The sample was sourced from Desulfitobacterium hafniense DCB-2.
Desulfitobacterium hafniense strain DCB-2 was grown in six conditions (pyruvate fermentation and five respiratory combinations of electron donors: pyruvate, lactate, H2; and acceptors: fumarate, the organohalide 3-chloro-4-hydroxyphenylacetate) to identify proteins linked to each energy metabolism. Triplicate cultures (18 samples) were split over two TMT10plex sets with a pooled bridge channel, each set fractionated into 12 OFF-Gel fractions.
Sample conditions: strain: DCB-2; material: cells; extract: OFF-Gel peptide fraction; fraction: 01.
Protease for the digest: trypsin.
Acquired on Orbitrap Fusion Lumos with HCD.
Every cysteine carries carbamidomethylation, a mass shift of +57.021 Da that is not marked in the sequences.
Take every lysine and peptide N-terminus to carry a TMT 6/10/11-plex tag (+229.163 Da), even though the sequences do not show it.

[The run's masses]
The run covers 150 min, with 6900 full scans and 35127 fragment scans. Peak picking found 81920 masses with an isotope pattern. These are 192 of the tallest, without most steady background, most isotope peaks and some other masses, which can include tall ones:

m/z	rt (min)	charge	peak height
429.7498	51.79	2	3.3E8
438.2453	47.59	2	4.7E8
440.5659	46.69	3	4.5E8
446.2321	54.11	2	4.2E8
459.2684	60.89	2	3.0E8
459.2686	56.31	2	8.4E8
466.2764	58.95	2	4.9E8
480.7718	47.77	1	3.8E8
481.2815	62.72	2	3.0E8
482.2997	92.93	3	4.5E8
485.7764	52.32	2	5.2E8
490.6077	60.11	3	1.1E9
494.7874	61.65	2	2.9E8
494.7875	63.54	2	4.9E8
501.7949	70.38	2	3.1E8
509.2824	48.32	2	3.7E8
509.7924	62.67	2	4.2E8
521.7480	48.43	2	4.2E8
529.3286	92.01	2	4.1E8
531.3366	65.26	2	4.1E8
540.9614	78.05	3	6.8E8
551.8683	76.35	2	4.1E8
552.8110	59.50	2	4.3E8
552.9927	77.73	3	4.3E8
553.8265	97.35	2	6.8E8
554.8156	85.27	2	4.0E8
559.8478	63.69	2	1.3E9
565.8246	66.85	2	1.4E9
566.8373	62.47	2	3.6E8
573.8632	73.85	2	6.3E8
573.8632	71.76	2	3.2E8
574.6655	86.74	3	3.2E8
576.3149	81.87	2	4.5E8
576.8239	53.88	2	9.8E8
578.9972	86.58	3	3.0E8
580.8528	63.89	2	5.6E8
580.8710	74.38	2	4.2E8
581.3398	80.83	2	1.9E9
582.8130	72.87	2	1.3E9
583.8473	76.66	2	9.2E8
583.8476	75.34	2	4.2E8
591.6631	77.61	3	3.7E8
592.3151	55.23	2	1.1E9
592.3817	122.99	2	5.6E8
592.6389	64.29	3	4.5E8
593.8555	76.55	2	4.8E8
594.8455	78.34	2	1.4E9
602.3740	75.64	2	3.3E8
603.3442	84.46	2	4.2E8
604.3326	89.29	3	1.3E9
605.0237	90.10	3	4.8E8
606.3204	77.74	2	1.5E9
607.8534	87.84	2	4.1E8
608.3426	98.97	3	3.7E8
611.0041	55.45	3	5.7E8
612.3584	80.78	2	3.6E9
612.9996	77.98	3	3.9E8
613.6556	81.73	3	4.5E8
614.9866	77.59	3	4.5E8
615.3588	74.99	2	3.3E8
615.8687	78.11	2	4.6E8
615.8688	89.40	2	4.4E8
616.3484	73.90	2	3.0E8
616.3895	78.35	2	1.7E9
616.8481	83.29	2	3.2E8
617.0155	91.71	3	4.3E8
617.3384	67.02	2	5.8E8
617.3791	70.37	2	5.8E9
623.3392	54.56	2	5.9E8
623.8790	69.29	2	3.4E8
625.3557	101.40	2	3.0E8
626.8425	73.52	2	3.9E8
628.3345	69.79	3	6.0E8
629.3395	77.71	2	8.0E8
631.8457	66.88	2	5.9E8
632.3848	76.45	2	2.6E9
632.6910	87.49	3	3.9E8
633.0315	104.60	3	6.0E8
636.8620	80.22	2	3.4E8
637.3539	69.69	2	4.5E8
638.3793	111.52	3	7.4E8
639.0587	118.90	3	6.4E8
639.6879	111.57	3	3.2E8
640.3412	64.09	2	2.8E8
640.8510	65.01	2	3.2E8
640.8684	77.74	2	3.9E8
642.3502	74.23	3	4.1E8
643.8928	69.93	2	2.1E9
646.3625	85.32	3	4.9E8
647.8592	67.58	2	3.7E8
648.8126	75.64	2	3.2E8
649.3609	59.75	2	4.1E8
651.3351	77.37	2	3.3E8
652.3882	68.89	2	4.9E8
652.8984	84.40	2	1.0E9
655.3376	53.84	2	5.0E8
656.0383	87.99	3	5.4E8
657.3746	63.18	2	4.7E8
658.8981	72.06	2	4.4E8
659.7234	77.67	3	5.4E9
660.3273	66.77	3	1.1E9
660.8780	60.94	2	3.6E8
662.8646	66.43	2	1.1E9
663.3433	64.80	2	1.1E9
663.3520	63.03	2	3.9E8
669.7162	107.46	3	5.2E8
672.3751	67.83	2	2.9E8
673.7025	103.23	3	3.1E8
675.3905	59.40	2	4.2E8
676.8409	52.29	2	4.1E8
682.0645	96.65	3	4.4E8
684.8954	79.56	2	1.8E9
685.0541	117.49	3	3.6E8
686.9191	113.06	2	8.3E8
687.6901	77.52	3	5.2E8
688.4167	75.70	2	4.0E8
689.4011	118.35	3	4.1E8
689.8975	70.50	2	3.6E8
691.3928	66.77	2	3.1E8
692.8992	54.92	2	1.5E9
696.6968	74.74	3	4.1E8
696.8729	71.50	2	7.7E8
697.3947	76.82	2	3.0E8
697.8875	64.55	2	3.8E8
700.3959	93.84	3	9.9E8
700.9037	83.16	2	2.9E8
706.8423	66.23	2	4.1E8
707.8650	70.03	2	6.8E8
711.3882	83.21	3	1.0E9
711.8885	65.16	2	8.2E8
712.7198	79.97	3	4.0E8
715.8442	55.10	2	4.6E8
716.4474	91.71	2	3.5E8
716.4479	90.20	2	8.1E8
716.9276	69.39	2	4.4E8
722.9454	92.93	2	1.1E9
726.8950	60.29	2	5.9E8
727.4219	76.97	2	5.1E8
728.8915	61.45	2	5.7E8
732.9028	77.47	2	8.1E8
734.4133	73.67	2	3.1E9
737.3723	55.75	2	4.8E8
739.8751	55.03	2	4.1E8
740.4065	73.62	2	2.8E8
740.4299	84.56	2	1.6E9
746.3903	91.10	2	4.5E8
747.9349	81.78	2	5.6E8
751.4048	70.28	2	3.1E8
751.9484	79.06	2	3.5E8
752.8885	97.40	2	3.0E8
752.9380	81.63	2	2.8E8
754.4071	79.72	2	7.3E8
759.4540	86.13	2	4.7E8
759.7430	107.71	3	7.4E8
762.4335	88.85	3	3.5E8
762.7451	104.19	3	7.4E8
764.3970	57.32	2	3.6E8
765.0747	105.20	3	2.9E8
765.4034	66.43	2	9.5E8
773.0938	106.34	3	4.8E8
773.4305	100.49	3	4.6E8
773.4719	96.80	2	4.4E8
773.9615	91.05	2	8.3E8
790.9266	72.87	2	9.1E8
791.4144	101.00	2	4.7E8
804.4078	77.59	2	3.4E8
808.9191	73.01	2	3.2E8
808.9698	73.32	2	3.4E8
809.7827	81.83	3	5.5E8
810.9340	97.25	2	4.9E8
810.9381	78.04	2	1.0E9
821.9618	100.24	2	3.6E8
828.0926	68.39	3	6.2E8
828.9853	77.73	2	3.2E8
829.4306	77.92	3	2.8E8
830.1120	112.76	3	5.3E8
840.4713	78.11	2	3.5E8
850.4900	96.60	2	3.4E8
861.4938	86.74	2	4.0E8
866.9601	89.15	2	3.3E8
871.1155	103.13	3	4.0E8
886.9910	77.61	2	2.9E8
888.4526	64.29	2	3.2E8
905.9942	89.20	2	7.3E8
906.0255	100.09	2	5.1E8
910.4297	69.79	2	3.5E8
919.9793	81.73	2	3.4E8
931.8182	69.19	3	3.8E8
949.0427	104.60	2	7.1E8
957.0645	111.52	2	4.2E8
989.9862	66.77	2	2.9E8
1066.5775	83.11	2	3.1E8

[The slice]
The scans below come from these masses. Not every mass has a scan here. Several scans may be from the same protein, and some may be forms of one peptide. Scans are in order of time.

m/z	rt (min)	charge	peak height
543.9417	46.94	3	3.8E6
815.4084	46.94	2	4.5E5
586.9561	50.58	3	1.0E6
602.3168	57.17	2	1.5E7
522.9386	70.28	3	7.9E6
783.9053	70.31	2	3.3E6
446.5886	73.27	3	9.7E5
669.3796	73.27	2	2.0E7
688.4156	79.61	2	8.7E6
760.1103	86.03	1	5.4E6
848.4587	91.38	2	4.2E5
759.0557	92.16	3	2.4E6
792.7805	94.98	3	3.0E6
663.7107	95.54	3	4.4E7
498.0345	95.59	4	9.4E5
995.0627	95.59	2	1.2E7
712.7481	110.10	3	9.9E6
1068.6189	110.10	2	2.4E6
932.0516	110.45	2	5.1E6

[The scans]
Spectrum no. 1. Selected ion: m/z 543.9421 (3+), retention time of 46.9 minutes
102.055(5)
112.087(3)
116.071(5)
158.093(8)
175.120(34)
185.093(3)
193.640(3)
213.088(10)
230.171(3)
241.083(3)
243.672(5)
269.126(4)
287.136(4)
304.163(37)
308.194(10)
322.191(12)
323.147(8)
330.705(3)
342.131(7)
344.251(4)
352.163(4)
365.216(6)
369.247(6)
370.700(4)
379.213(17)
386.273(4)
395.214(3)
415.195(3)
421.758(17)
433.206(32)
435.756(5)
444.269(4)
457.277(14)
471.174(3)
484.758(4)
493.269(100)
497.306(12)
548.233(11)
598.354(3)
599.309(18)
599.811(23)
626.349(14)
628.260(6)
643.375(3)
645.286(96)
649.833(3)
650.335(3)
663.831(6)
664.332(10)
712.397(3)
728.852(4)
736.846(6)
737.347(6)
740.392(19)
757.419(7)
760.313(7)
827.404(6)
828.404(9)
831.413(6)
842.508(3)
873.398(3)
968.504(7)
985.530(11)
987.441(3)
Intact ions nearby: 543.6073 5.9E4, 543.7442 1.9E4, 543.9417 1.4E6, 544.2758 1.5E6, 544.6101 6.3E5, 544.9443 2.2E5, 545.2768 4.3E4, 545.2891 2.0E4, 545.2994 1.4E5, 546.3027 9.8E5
Potential peptides:
1. RQENLDPDEER: 0.99
Fragment assignments: 102.055 (E immonium), 112.087 (R-NH3 immonium), 158.093 (y1-NH3), 175.120 (y1), 185.093 (int DP-CO), 193.640 (b1++), 213.088 (int DP), 230.171 (tag ion), 287.136 (y2-NH3), 304.163 (y2), 322.191 (b3++), 323.147 (y5++), 342.131 (int PDE), 370.700 (b4-NH3++), 379.213 (b4++), 386.273 (b1), 415.195 (y3-H2O), 433.206 (y3), 435.756 (b5++), 471.174 (int PDEE), 484.758 (b6-NH3++), 493.269 (b6++), 497.306 (b2-NH3), 548.233 (y4), 599.309 (b8++), 599.811 (b8++ isotope), 626.349 (b3-NH3), 628.260 (y5-NH3), 643.375 (b3), 645.286 (y5), 663.831 (b9++), 664.332 (b9++ isotope), 740.392 (b4-NH3), 757.419 (b4), 760.313 (y6), 873.398 (y7), 968.504 (b6-NH3), 985.530 (b6), 987.441 (y8)

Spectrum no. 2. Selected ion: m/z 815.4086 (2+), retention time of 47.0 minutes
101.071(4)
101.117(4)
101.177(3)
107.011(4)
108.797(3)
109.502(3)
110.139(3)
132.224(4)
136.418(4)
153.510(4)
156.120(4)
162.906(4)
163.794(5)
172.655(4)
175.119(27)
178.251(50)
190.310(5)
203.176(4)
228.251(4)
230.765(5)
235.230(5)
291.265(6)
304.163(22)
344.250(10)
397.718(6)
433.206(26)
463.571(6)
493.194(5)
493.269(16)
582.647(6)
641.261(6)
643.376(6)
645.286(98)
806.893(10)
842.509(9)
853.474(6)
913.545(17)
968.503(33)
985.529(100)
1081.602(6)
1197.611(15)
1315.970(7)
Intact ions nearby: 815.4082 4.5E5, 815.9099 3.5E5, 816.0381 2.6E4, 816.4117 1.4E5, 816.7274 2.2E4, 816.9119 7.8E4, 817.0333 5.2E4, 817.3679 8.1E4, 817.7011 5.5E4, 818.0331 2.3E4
The same neutral mass as scan 1, at another charge and at about the same time. Shared peaks include that scan's b3, b6, b6++, y1, y2, y3 and y5.
Potential peptides:
1. RQENLDPDEER: 0.99
Fragment assignments: 101.071 (Q immonium), 175.119 (y1), 304.163 (y2), 433.206 (y3), 493.269 (b6++), 643.376 (b3), 645.286 (y5), 806.893 (p-NH3++), 853.474 (b5-NH3), 968.503 (b6-NH3), 985.529 (b6), 1197.611 (b8)

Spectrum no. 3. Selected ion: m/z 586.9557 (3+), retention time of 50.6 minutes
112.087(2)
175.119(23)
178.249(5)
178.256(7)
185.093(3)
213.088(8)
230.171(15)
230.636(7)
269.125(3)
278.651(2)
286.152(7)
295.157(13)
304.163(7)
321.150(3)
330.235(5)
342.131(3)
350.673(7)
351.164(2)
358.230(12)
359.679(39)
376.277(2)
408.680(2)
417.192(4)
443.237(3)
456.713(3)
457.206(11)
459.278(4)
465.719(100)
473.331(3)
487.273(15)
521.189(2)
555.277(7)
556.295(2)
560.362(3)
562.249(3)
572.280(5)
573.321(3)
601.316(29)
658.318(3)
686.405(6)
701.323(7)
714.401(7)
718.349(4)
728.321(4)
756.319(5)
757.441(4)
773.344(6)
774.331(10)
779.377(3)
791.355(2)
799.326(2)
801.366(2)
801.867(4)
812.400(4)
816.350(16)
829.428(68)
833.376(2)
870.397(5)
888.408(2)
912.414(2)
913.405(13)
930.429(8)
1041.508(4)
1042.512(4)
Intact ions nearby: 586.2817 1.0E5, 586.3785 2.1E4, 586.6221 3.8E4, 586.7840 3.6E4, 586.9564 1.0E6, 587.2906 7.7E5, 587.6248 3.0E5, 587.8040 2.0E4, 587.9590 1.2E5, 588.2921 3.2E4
Potential peptides:
1. QENLDPDEERER: 0.99
Fragment assignments: 112.087 (R-NH3 immonium), 175.119 (y1), 185.093 (int DP-CO), 213.088 (int DP), 230.171 (tag ion), 230.636 (y3++), 286.152 (y2-H2O), 295.157 (y4++), 304.163 (y2), 330.235 (a1), 342.131 (int PDE), 350.673 (y5-H2O++), 351.164 (y5-NH3++), 358.230 (b1), 359.679 (y5++), 408.680 (y6-NH3++), 417.192 (y6++), 443.237 (y3-NH3), 456.713 (y7-H2O++), 457.206 (y7-NH3++), 459.278 (a2), 465.719 (y7++), 487.273 (b2), 572.280 (y4-NH3), 573.321 (a3), 601.316 (b3), 686.405 (a4), 701.323 (y11++), 714.401 (b4), 718.349 (y5), 756.319 (int PDEERE), 812.400 (b5-NH3), 816.350 (y6-NH3), 829.428 (b5), 833.376 (y6), 912.414 (y7-H2O), 913.405 (y7-NH3), 930.429 (y7), 1041.508 (b7), 1042.512 (b7 isotope)

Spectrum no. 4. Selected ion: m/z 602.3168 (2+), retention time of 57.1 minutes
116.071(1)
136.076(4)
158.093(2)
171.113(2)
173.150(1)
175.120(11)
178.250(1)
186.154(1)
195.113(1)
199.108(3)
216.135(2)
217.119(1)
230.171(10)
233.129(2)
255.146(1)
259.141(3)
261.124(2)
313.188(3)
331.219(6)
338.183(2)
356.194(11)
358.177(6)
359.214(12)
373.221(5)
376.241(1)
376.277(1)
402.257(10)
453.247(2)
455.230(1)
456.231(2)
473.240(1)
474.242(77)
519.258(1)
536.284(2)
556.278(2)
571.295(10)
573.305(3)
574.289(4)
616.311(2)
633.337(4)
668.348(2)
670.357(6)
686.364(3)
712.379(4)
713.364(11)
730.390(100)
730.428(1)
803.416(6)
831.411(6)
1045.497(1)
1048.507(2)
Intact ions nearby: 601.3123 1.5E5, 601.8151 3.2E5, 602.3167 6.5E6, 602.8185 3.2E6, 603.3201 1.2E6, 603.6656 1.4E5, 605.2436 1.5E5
Potential peptides:
1. EDPPYPTR: 0.99
Fragment assignments: 136.076 (Y immonium), 158.093 (y1-NH3), 171.113 (int PT-CO), 175.120 (y1), 195.113 (int PP), 199.108 (int PT), 230.171 (tag ion), 233.129 (int PY-CO), 259.141 (y2-NH3), 261.124 (int PY), 331.219 (a1), 356.194 (y3-NH3), 358.177 (int PPY), 359.214 (b1), 373.221 (y3), 455.230 (int PPYP), 456.231 (b2-H2O), 474.242 (b2), 519.258 (y4-NH3), 536.284 (y4), 556.278 (int PPYPT), 571.295 (b3), 616.311 (y5-NH3), 633.337 (y5), 668.348 (b4), 712.379 (y6-H2O), 713.364 (y6-NH3), 730.390 (y6), 803.416 (a5), 831.411 (b5)

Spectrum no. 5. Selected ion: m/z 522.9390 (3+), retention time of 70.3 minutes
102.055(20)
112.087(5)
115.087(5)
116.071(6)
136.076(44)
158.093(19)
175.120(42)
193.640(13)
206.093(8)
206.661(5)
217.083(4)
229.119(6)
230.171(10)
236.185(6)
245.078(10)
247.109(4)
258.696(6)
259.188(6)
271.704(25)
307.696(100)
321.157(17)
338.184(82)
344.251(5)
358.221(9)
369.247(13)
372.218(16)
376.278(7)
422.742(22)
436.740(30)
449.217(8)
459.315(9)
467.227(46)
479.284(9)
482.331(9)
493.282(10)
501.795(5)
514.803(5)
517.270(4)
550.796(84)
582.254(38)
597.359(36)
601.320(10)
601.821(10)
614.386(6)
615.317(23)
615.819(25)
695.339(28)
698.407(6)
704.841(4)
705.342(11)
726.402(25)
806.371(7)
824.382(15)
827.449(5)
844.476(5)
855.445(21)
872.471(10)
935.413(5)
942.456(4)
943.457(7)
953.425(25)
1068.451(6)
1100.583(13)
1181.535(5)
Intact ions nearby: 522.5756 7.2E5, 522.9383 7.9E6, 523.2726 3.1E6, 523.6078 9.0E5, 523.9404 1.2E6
Potential peptides:
1. RLDEELDEYR: 0.99
Fragment assignments: 102.055 (E immonium), 112.087 (R-NH3 immonium), 136.076 (Y immonium), 158.093 (y1-NH3), 175.120 (y1), 193.640 (b1++), 217.083 (int DE-CO), 229.119 (int LD), 230.171 (tag ion), 245.078 (int DE), 307.696 (b3++), 321.157 (y2-NH3), 338.184 (y2), 372.218 (b4++), 436.740 (b5++), 449.217 (y3-H2O), 467.227 (y3), 482.331 (b2-NH3), 493.282 (b6++), 550.796 (b7++), 582.254 (y4), 597.359 (b3-NH3), 614.386 (b3), 615.317 (b8++), 615.819 (b8++ isotope), 695.339 (y5), 726.402 (b4-NH3), 806.371 (y6-H2O), 824.382 (y6), 844.476 (a5), 855.445 (b5-NH3), 872.471 (b5), 935.413 (y7-H2O), 953.425 (y7), 1068.451 (y8), 1100.583 (b7), 1181.535 (y9)

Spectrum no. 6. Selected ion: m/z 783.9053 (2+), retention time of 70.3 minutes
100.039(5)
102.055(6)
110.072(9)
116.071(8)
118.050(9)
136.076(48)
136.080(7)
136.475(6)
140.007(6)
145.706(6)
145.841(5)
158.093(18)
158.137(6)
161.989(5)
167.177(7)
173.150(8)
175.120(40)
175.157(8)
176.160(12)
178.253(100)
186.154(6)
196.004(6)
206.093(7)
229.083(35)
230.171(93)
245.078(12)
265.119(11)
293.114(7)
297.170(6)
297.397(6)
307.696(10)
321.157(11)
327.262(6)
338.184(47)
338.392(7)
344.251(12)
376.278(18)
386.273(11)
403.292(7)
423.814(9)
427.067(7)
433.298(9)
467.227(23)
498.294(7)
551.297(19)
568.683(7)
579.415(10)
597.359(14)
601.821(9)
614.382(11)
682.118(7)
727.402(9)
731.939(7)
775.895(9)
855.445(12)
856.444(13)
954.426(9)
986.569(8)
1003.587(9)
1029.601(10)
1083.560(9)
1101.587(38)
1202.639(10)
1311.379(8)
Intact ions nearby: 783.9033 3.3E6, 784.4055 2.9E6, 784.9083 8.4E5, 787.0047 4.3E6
The same neutral mass as scan 5, at another charge and at about the same time. The peaks in common include that scan's b3, y1, y2 and y3.
Potential peptides:
1. RLDEELDEYR: 0.98
Fragment assignments: 102.055 (E immonium), 136.076 (Y immonium), 158.093 (y1-NH3), 175.120 (y1), 230.171 (tag ion), 321.157 (y2-NH3), 338.184 (y2), 386.273 (b1), 467.227 (y3), 597.359 (b3-NH3), 614.382 (b3), 855.445 (b5-NH3), 856.444 (b5-NH3 isotope), 1083.560 (b7-NH3)

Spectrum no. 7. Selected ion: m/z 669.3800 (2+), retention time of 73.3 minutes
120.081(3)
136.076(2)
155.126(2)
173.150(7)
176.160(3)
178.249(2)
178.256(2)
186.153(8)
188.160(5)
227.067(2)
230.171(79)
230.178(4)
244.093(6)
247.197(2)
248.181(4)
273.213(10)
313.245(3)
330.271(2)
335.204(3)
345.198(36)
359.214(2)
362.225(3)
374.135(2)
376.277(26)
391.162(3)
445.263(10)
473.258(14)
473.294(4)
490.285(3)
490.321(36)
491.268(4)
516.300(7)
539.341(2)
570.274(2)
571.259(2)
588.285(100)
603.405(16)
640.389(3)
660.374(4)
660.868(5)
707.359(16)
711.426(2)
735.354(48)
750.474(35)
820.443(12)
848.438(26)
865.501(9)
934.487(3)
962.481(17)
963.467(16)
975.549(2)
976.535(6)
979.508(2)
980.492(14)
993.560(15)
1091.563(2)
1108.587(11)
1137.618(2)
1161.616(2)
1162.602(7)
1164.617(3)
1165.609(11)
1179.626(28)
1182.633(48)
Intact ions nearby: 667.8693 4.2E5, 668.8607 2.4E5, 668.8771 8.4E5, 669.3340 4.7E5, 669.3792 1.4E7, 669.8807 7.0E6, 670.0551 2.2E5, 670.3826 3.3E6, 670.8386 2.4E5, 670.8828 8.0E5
Potential peptides:
1. DQDFINK: 0.99
Fragment assignments: 120.081 (F immonium), 230.171 (tag ion), 244.093 (int QD), 345.198 (b1), 376.277 (y1), 391.162 (int QDF), 445.263 (a2), 473.258 (b2), 473.294 (y2-NH3), 490.321 (y2), 570.274 (b3-H2O), 571.259 (b3-NH3), 588.285 (b3), 603.405 (y3), 660.374 (p-H2O++), 660.868 (p-NH3++), 707.359 (a4), 735.354 (b4), 750.474 (y4), 820.443 (a5), 848.438 (b5), 865.501 (y5), 934.487 (a6), 962.481 (b6), 975.549 (y6-H2O), 976.535 (y6-NH3), 993.560 (y6)

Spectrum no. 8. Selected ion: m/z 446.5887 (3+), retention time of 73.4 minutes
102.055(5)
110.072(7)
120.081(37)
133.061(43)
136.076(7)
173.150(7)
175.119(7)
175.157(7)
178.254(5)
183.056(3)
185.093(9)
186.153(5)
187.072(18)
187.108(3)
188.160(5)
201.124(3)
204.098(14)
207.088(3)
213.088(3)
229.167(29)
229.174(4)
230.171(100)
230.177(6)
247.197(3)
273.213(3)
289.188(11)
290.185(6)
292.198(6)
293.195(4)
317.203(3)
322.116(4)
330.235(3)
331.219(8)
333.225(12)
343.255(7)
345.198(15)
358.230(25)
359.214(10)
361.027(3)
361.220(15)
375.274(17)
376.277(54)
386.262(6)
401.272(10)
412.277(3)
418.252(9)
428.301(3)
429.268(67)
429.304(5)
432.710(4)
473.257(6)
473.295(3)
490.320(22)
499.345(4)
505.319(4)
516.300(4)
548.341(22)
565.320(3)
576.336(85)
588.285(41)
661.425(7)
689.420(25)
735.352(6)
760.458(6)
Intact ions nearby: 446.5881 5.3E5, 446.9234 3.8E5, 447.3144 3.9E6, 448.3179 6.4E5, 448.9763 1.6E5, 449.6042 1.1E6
The same neutral mass as scan 7, in a different charge state and at about the same time. Recurring here: scan 7's b1, b2, b3, b4, y1 and y2.
Potential peptides:
1. DQDFINK: 0.98
Fragment assignments: 120.081 (F immonium), 230.171 (tag ion), 317.203 (a1), 345.198 (b1), 376.277 (y1), 473.257 (b2), 473.295 (y2-NH3), 490.320 (y2), 588.285 (b3), 735.352 (b4)

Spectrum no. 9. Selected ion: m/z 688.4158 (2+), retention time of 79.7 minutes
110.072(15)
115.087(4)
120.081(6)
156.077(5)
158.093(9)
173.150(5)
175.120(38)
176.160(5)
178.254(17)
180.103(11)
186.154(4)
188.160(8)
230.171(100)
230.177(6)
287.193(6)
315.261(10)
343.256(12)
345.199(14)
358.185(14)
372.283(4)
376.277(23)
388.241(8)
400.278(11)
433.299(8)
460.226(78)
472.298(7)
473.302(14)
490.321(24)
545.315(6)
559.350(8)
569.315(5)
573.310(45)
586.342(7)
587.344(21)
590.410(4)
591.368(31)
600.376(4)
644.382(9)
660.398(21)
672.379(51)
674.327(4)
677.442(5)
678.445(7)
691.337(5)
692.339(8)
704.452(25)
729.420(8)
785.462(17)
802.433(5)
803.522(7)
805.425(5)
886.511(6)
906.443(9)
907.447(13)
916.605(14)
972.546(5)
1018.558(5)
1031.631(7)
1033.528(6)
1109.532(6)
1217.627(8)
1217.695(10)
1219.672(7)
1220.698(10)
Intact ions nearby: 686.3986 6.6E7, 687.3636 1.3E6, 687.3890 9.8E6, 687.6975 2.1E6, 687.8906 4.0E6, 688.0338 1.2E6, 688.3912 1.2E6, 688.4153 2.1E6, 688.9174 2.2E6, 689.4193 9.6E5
Potential peptides:
1. DDLVITGGK: 0.99
Fragment assignments: 230.171 (tag ion), 345.199 (b1), 376.277 (y1), 433.299 (y2), 460.226 (b2), 490.321 (y3), 545.315 (a3), 573.310 (b3), 591.368 (y4), 644.382 (a4), 672.379 (b4), 704.452 (y5), 785.462 (b5), 803.522 (y6), 886.511 (b6), 916.605 (y7), 1031.631 (y8)

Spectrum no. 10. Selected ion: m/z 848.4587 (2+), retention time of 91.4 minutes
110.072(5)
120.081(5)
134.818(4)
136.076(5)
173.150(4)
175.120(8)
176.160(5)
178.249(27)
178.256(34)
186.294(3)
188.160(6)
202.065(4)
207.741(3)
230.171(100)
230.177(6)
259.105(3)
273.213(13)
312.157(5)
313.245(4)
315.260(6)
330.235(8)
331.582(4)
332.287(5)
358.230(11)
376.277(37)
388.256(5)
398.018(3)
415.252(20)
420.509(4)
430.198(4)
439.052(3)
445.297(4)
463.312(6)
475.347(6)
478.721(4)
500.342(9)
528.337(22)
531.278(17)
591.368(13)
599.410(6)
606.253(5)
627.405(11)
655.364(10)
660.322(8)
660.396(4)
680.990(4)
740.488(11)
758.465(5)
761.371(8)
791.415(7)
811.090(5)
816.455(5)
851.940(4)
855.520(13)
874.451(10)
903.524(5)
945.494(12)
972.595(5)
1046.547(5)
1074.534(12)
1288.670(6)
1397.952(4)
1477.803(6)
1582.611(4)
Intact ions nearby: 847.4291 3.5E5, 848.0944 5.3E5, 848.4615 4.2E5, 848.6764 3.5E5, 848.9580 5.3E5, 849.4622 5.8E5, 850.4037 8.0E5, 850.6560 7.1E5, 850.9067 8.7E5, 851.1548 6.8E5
Potential peptides:
1. WDETIAEM[+15.9949]VK: 0.99
Fragment assignments: 230.171 (tag ion), 376.277 (y1), 388.256 (a1), 475.347 (y2), 531.278 (b2), 660.322 (b3), 758.465 (y5-CH4SO), 761.371 (b4), 816.455 (p-CH4SO++), 874.451 (b5), 945.494 (b6), 972.595 (y7-CH4SO), 1046.547 (a7), 1074.534 (b7)

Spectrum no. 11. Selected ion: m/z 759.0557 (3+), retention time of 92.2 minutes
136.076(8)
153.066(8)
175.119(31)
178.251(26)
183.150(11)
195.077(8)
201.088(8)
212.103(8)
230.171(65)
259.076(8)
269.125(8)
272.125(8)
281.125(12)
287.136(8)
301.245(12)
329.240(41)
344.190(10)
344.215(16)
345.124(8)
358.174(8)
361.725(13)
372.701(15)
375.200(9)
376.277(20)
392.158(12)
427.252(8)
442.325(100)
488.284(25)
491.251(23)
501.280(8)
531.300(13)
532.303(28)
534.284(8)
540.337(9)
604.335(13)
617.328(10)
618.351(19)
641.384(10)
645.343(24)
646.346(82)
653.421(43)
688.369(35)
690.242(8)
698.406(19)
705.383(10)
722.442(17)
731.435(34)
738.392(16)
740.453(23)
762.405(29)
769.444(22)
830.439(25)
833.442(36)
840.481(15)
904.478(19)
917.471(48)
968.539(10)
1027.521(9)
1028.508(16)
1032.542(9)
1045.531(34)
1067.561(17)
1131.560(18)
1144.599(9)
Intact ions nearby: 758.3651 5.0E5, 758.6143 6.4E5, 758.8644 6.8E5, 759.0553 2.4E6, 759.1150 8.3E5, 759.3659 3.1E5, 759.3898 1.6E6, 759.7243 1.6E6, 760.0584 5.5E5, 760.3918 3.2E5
Potential peptides:
1. VLPNSM[+15.9949]EDVQSAAAELAER: 0.99
Fragment assignments: 175.119 (y1), 201.088 (int AE), 212.103 (int PN), 230.171 (tag ion), 272.125 (int AAE), 287.136 (y2-NH3), 301.245 (a1), 329.240 (b1), 358.174 (y3-NH3), 375.200 (y3), 442.325 (b2), 488.284 (y4), 617.328 (y5), 653.421 (b4), 688.369 (y6), 690.242 (int PNSM[+15.9949]ED), 722.442 (b5-H2O), 740.453 (b5), 830.439 (y8), 917.471 (y9), 1027.521 (y10-H2O), 1028.508 (y10-NH3), 1045.531 (y10), 1067.561 (b8-CH4SO), 1131.560 (b8), 1144.599 (y11)

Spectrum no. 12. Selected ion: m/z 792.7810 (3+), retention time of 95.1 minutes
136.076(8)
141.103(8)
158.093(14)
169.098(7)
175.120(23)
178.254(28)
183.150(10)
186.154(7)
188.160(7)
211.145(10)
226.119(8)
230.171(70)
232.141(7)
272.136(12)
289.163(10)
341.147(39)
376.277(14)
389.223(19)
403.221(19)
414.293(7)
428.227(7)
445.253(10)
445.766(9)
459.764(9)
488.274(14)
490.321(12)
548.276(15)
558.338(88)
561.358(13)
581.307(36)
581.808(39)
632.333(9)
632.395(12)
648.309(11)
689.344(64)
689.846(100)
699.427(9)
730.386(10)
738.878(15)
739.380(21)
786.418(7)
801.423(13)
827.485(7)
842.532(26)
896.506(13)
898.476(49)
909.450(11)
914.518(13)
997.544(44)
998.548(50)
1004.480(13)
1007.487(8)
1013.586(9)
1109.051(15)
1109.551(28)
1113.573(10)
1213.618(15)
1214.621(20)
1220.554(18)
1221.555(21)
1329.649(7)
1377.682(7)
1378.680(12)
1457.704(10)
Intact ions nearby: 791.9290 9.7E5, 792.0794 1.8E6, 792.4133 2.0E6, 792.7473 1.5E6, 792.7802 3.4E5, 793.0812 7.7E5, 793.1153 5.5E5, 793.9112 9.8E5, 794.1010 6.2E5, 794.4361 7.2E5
Potential peptides:
1. AILGDQSVQETYPLAAGGK: 0.90
Fragment assignments: 136.076 (Y immonium), 230.171 (tag ion), 376.277 (y1), 414.293 (b2), 490.321 (y3), 561.358 (y4), 632.395 (y5), 699.427 (b5), 827.485 (b6), 842.532 (y7), 896.506 (b7-H2O), 914.518 (b7), 1013.586 (b8)

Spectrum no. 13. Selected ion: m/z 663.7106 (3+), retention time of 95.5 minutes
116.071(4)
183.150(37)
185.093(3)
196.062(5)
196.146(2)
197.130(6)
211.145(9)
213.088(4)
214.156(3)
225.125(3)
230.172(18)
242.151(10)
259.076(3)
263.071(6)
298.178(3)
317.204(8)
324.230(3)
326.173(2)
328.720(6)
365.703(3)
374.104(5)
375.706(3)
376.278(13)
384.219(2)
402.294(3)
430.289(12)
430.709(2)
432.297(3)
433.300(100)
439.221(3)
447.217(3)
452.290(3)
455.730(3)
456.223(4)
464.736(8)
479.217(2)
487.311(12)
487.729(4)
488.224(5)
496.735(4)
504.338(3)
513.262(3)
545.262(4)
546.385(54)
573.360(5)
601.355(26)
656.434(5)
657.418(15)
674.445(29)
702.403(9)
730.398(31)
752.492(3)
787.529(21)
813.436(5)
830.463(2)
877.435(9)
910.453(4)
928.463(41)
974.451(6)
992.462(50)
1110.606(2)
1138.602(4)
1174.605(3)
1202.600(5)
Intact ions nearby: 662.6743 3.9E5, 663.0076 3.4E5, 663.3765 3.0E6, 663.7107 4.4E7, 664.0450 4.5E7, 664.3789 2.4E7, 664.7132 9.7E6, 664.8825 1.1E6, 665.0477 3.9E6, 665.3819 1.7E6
Potential peptides:
1. SLGNEM[+15.9949]DPILQIGK: 0.99
Fragment assignments: 183.150 (int PI-CO), 185.093 (int DP-CO), 211.145 (int PI), 213.088 (int DP), 214.156 (int LQ-CO), 230.172 (tag ion), 242.151 (int LQ), 263.071 (int M[+15.9949]D), 317.204 (b1), 324.230 (int PIL), 326.173 (int DPI), 376.278 (y1), 402.294 (a2), 430.289 (b2), 433.300 (y2), 452.290 (int PILQ), 487.311 (b3), 546.385 (y3), 573.360 (a4), 601.355 (b4), 656.434 (y4-H2O), 657.418 (y4-NH3), 674.445 (y4), 702.403 (a5), 730.398 (b5), 787.529 (y5), 813.436 (b6-CH4SO), 877.435 (b6), 928.463 (b7-CH4SO), 974.451 (b7-H2O), 992.462 (b7), 1138.602 (b9-CH4SO), 1174.605 (a9), 1202.600 (b9)

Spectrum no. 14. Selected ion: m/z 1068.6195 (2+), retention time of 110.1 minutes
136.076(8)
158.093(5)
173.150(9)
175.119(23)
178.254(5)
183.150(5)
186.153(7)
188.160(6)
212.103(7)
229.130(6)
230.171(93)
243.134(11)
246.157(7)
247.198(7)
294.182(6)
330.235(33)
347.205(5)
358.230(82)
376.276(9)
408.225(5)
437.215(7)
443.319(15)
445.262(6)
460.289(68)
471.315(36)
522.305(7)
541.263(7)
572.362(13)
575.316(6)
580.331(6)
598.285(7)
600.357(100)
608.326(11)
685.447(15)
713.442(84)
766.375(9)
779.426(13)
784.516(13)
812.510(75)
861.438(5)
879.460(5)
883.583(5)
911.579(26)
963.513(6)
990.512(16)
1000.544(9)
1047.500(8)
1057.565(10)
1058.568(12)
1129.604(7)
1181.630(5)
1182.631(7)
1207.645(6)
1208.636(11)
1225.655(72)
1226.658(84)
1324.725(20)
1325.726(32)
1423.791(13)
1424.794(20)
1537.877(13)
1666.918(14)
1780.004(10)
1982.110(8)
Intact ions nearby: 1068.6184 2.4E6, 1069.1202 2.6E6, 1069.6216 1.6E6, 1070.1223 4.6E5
Potential peptides:
1. QIELVVPAGPGGLTDLTAR: 0.99
Fragment assignments: 158.093 (y1-NH3), 175.119 (y1), 212.103 (int GPG), 229.130 (y2-NH3), 230.171 (tag ion), 243.134 (int IE), 246.157 (y2), 330.235 (a1), 347.205 (y3), 358.230 (b1), 437.215 (int PAGPGG), 443.319 (a2), 460.289 (y4), 471.315 (b2), 541.263 (int PGGLTD), 572.362 (a3), 575.316 (y5), 600.357 (b3), 685.447 (a4), 713.442 (b4), 784.516 (a5), 812.510 (b5), 883.583 (a6), 911.579 (b6), 1000.544 (y10), 1057.565 (y11), 1058.568 (y11 isotope), 1207.645 (y13-H2O), 1208.636 (y13-NH3), 1225.655 (y13), 1226.658 (y13 isotope), 1324.725 (y14), 1325.726 (y14 isotope), 1423.791 (y15), 1424.794 (y15 isotope)

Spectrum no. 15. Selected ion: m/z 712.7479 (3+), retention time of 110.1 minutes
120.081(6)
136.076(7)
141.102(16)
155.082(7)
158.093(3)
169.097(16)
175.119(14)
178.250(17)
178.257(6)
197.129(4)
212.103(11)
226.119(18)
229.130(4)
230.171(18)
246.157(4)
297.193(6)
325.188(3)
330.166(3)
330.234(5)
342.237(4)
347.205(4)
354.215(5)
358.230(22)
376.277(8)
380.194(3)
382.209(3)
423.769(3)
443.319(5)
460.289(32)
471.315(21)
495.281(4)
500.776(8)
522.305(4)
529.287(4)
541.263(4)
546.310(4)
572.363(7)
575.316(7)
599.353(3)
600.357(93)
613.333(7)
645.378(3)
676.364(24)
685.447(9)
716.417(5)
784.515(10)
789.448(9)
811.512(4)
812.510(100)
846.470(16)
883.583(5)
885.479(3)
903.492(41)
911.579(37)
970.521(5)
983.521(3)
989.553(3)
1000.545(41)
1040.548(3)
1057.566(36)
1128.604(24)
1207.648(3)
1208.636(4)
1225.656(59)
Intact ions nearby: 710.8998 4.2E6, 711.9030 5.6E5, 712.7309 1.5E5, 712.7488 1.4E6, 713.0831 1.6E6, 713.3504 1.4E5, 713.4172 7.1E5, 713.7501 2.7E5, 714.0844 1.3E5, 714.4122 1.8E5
The same neutral mass as scan 14, at another charge and at about the same time. The peaks in common include scan 14's y1, y2, y3, y4, y5, y10, y11 and y13.
Potential peptides:
1. QIELVVPAGPGGLTDLTAR: 0.99
Fragment assignments: 141.102 (int PA-CO), 155.082 (int GP), 158.093 (y1-NH3), 169.097 (int PA), 175.119 (y1), 197.129 (int VP), 212.103 (int GPG), 226.119 (int PAG), 229.130 (y2-NH3), 230.171 (tag ion), 246.157 (y2), 325.188 (int VPAG), 330.166 (int LTD), 330.234 (a1), 347.205 (y3), 358.230 (b1), 380.194 (int PAGPG), 443.319 (a2), 460.289 (y4), 471.315 (b2), 500.776 (y10++), 529.287 (y11++), 541.263 (int PGGLTD), 572.363 (a3), 575.316 (y5), 600.357 (b3), 613.333 (y13++), 676.364 (y6), 784.515 (a5), 789.448 (y7), 812.510 (b5), 846.470 (y8), 883.583 (a6), 885.479 (y9-H2O), 903.492 (y9), 911.579 (b6), 983.521 (y10-NH3), 1000.545 (y10), 1040.548 (y11-NH3), 1057.566 (y11), 1128.604 (y12), 1207.648 (y13-H2O), 1208.636 (y13-NH3), 1225.656 (y13)

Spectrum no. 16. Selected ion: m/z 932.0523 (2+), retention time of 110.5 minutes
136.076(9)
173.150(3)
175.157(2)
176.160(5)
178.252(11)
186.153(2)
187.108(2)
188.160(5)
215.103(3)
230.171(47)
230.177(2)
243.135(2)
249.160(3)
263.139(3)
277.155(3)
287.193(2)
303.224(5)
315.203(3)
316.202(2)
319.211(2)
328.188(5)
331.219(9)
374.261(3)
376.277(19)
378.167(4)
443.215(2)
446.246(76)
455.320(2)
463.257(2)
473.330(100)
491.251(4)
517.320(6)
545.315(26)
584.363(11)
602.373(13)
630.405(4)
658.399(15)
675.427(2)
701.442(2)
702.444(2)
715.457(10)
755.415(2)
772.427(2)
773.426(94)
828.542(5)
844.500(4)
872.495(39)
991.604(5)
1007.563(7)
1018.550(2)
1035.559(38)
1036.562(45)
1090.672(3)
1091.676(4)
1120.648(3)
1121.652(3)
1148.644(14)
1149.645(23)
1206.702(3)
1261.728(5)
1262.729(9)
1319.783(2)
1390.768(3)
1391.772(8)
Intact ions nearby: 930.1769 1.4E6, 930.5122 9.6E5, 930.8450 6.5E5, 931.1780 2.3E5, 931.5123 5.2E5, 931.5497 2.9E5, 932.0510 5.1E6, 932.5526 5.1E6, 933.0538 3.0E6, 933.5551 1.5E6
Potential peptides:
1. TDVLDVYIIEPK: 0.99
Fragment assignments: 136.076 (Y immonium), 187.108 (int DV-CO), 215.103 (int DV), 230.171 (tag ion), 243.135 (int IE), 249.160 (int YI-CO), 263.139 (int VY), 277.155 (int YI), 303.224 (a1), 328.188 (int DVL), 331.219 (b1), 376.277 (y1), 378.167 (int DVY), 443.215 (int DVLD), 446.246 (b2), 455.320 (y2-H2O), 473.330 (y2), 491.251 (int LDVY), 517.320 (a3), 545.315 (b3), 584.363 (y3-H2O), 602.373 (y3), 630.405 (a4), 658.399 (b4), 715.457 (y4), 755.415 (b5-H2O), 773.426 (b5), 828.542 (y5), 844.500 (a6), 872.495 (b6), 991.604 (y6), 1007.563 (a7), 1035.559 (b7), 1036.562 (b7 isotope), 1090.672 (y7), 1091.676 (y7 isotope), 1120.648 (a8), 1121.652 (a8 isotope), 1148.644 (b8), 1261.728 (b9), 1390.768 (b10)

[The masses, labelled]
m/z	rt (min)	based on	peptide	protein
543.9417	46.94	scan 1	RQENLDPDEER	Uncharacterized protein (B8FW75)
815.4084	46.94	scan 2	RQENLDPDEER	Uncharacterized protein (B8FW75)
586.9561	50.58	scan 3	QENLDPDEERER	Uncharacterized protein (B8FW75)
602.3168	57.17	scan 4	EDPPYPTR	Uncharacterized protein (B8FV43)
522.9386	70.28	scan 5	RLDEELDEYR	Uncharacterized protein (B8FW75)
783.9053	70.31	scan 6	RLDEELDEYR	Uncharacterized protein (B8FW75)
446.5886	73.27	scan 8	DQDFINK	Uncharacterized protein (B8FV43)
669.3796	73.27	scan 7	DQDFINK	Uncharacterized protein (B8FV43)
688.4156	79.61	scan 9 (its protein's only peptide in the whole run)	DDLVITGGK	Dockerin type 1 (B8FTA4) (rests on one peptide)
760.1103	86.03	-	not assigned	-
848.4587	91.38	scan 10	WDETIAEM[+15.9949]VK	Uncharacterized protein (B8FV43)
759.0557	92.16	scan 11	VLPNSM[+15.9949]EDVQSAAAELAER	CRM domain-containing protein (B8FUR8)
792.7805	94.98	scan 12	AILGDQSVQETYPLAAGGK	Uncharacterized protein (B8FV43)
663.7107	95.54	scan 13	SLGNEM[+15.9949]DPILQIGK	CRM domain-containing protein (B8FUR8)
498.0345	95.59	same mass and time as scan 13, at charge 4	SLGNEM[+15.9949]DPILQIGK	CRM domain-containing protein (B8FUR8)
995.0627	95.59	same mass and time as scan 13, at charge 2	SLGNEM[+15.9949]DPILQIGK	CRM domain-containing protein (B8FUR8)
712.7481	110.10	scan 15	QIELVVPAGPGGLTDLTAR	Uncharacterized protein (B8FV43)
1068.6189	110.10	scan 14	QIELVVPAGPGGLTDLTAR	Uncharacterized protein (B8FV43)
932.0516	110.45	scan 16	TDVLDVYIIEPK	dTDP-4-dehydrorhamnose 3,5-epimerase (B8FVS1)

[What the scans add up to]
- Scans 1, 2, 3, 5 and 6: 3 peptides of Uncharacterized protein (Dhaf_2661, B8FW75). These scans cover residues 35-47 and 76-85 of its 87 residues.
- Scans 4, 7, 8, 10, 12, 14 and 15: 5 peptides of Uncharacterized protein (Dhaf_0623, B8FV43). These scans cover residues 37-63, 217-235 and 285-301 of its 339 residues.
- Scans 11 and 13: 2 peptides of CRM domain-containing protein (Dhaf_4333, B8FUR8). These scans cover residues 12-25 and 50-68 of its 97 residues.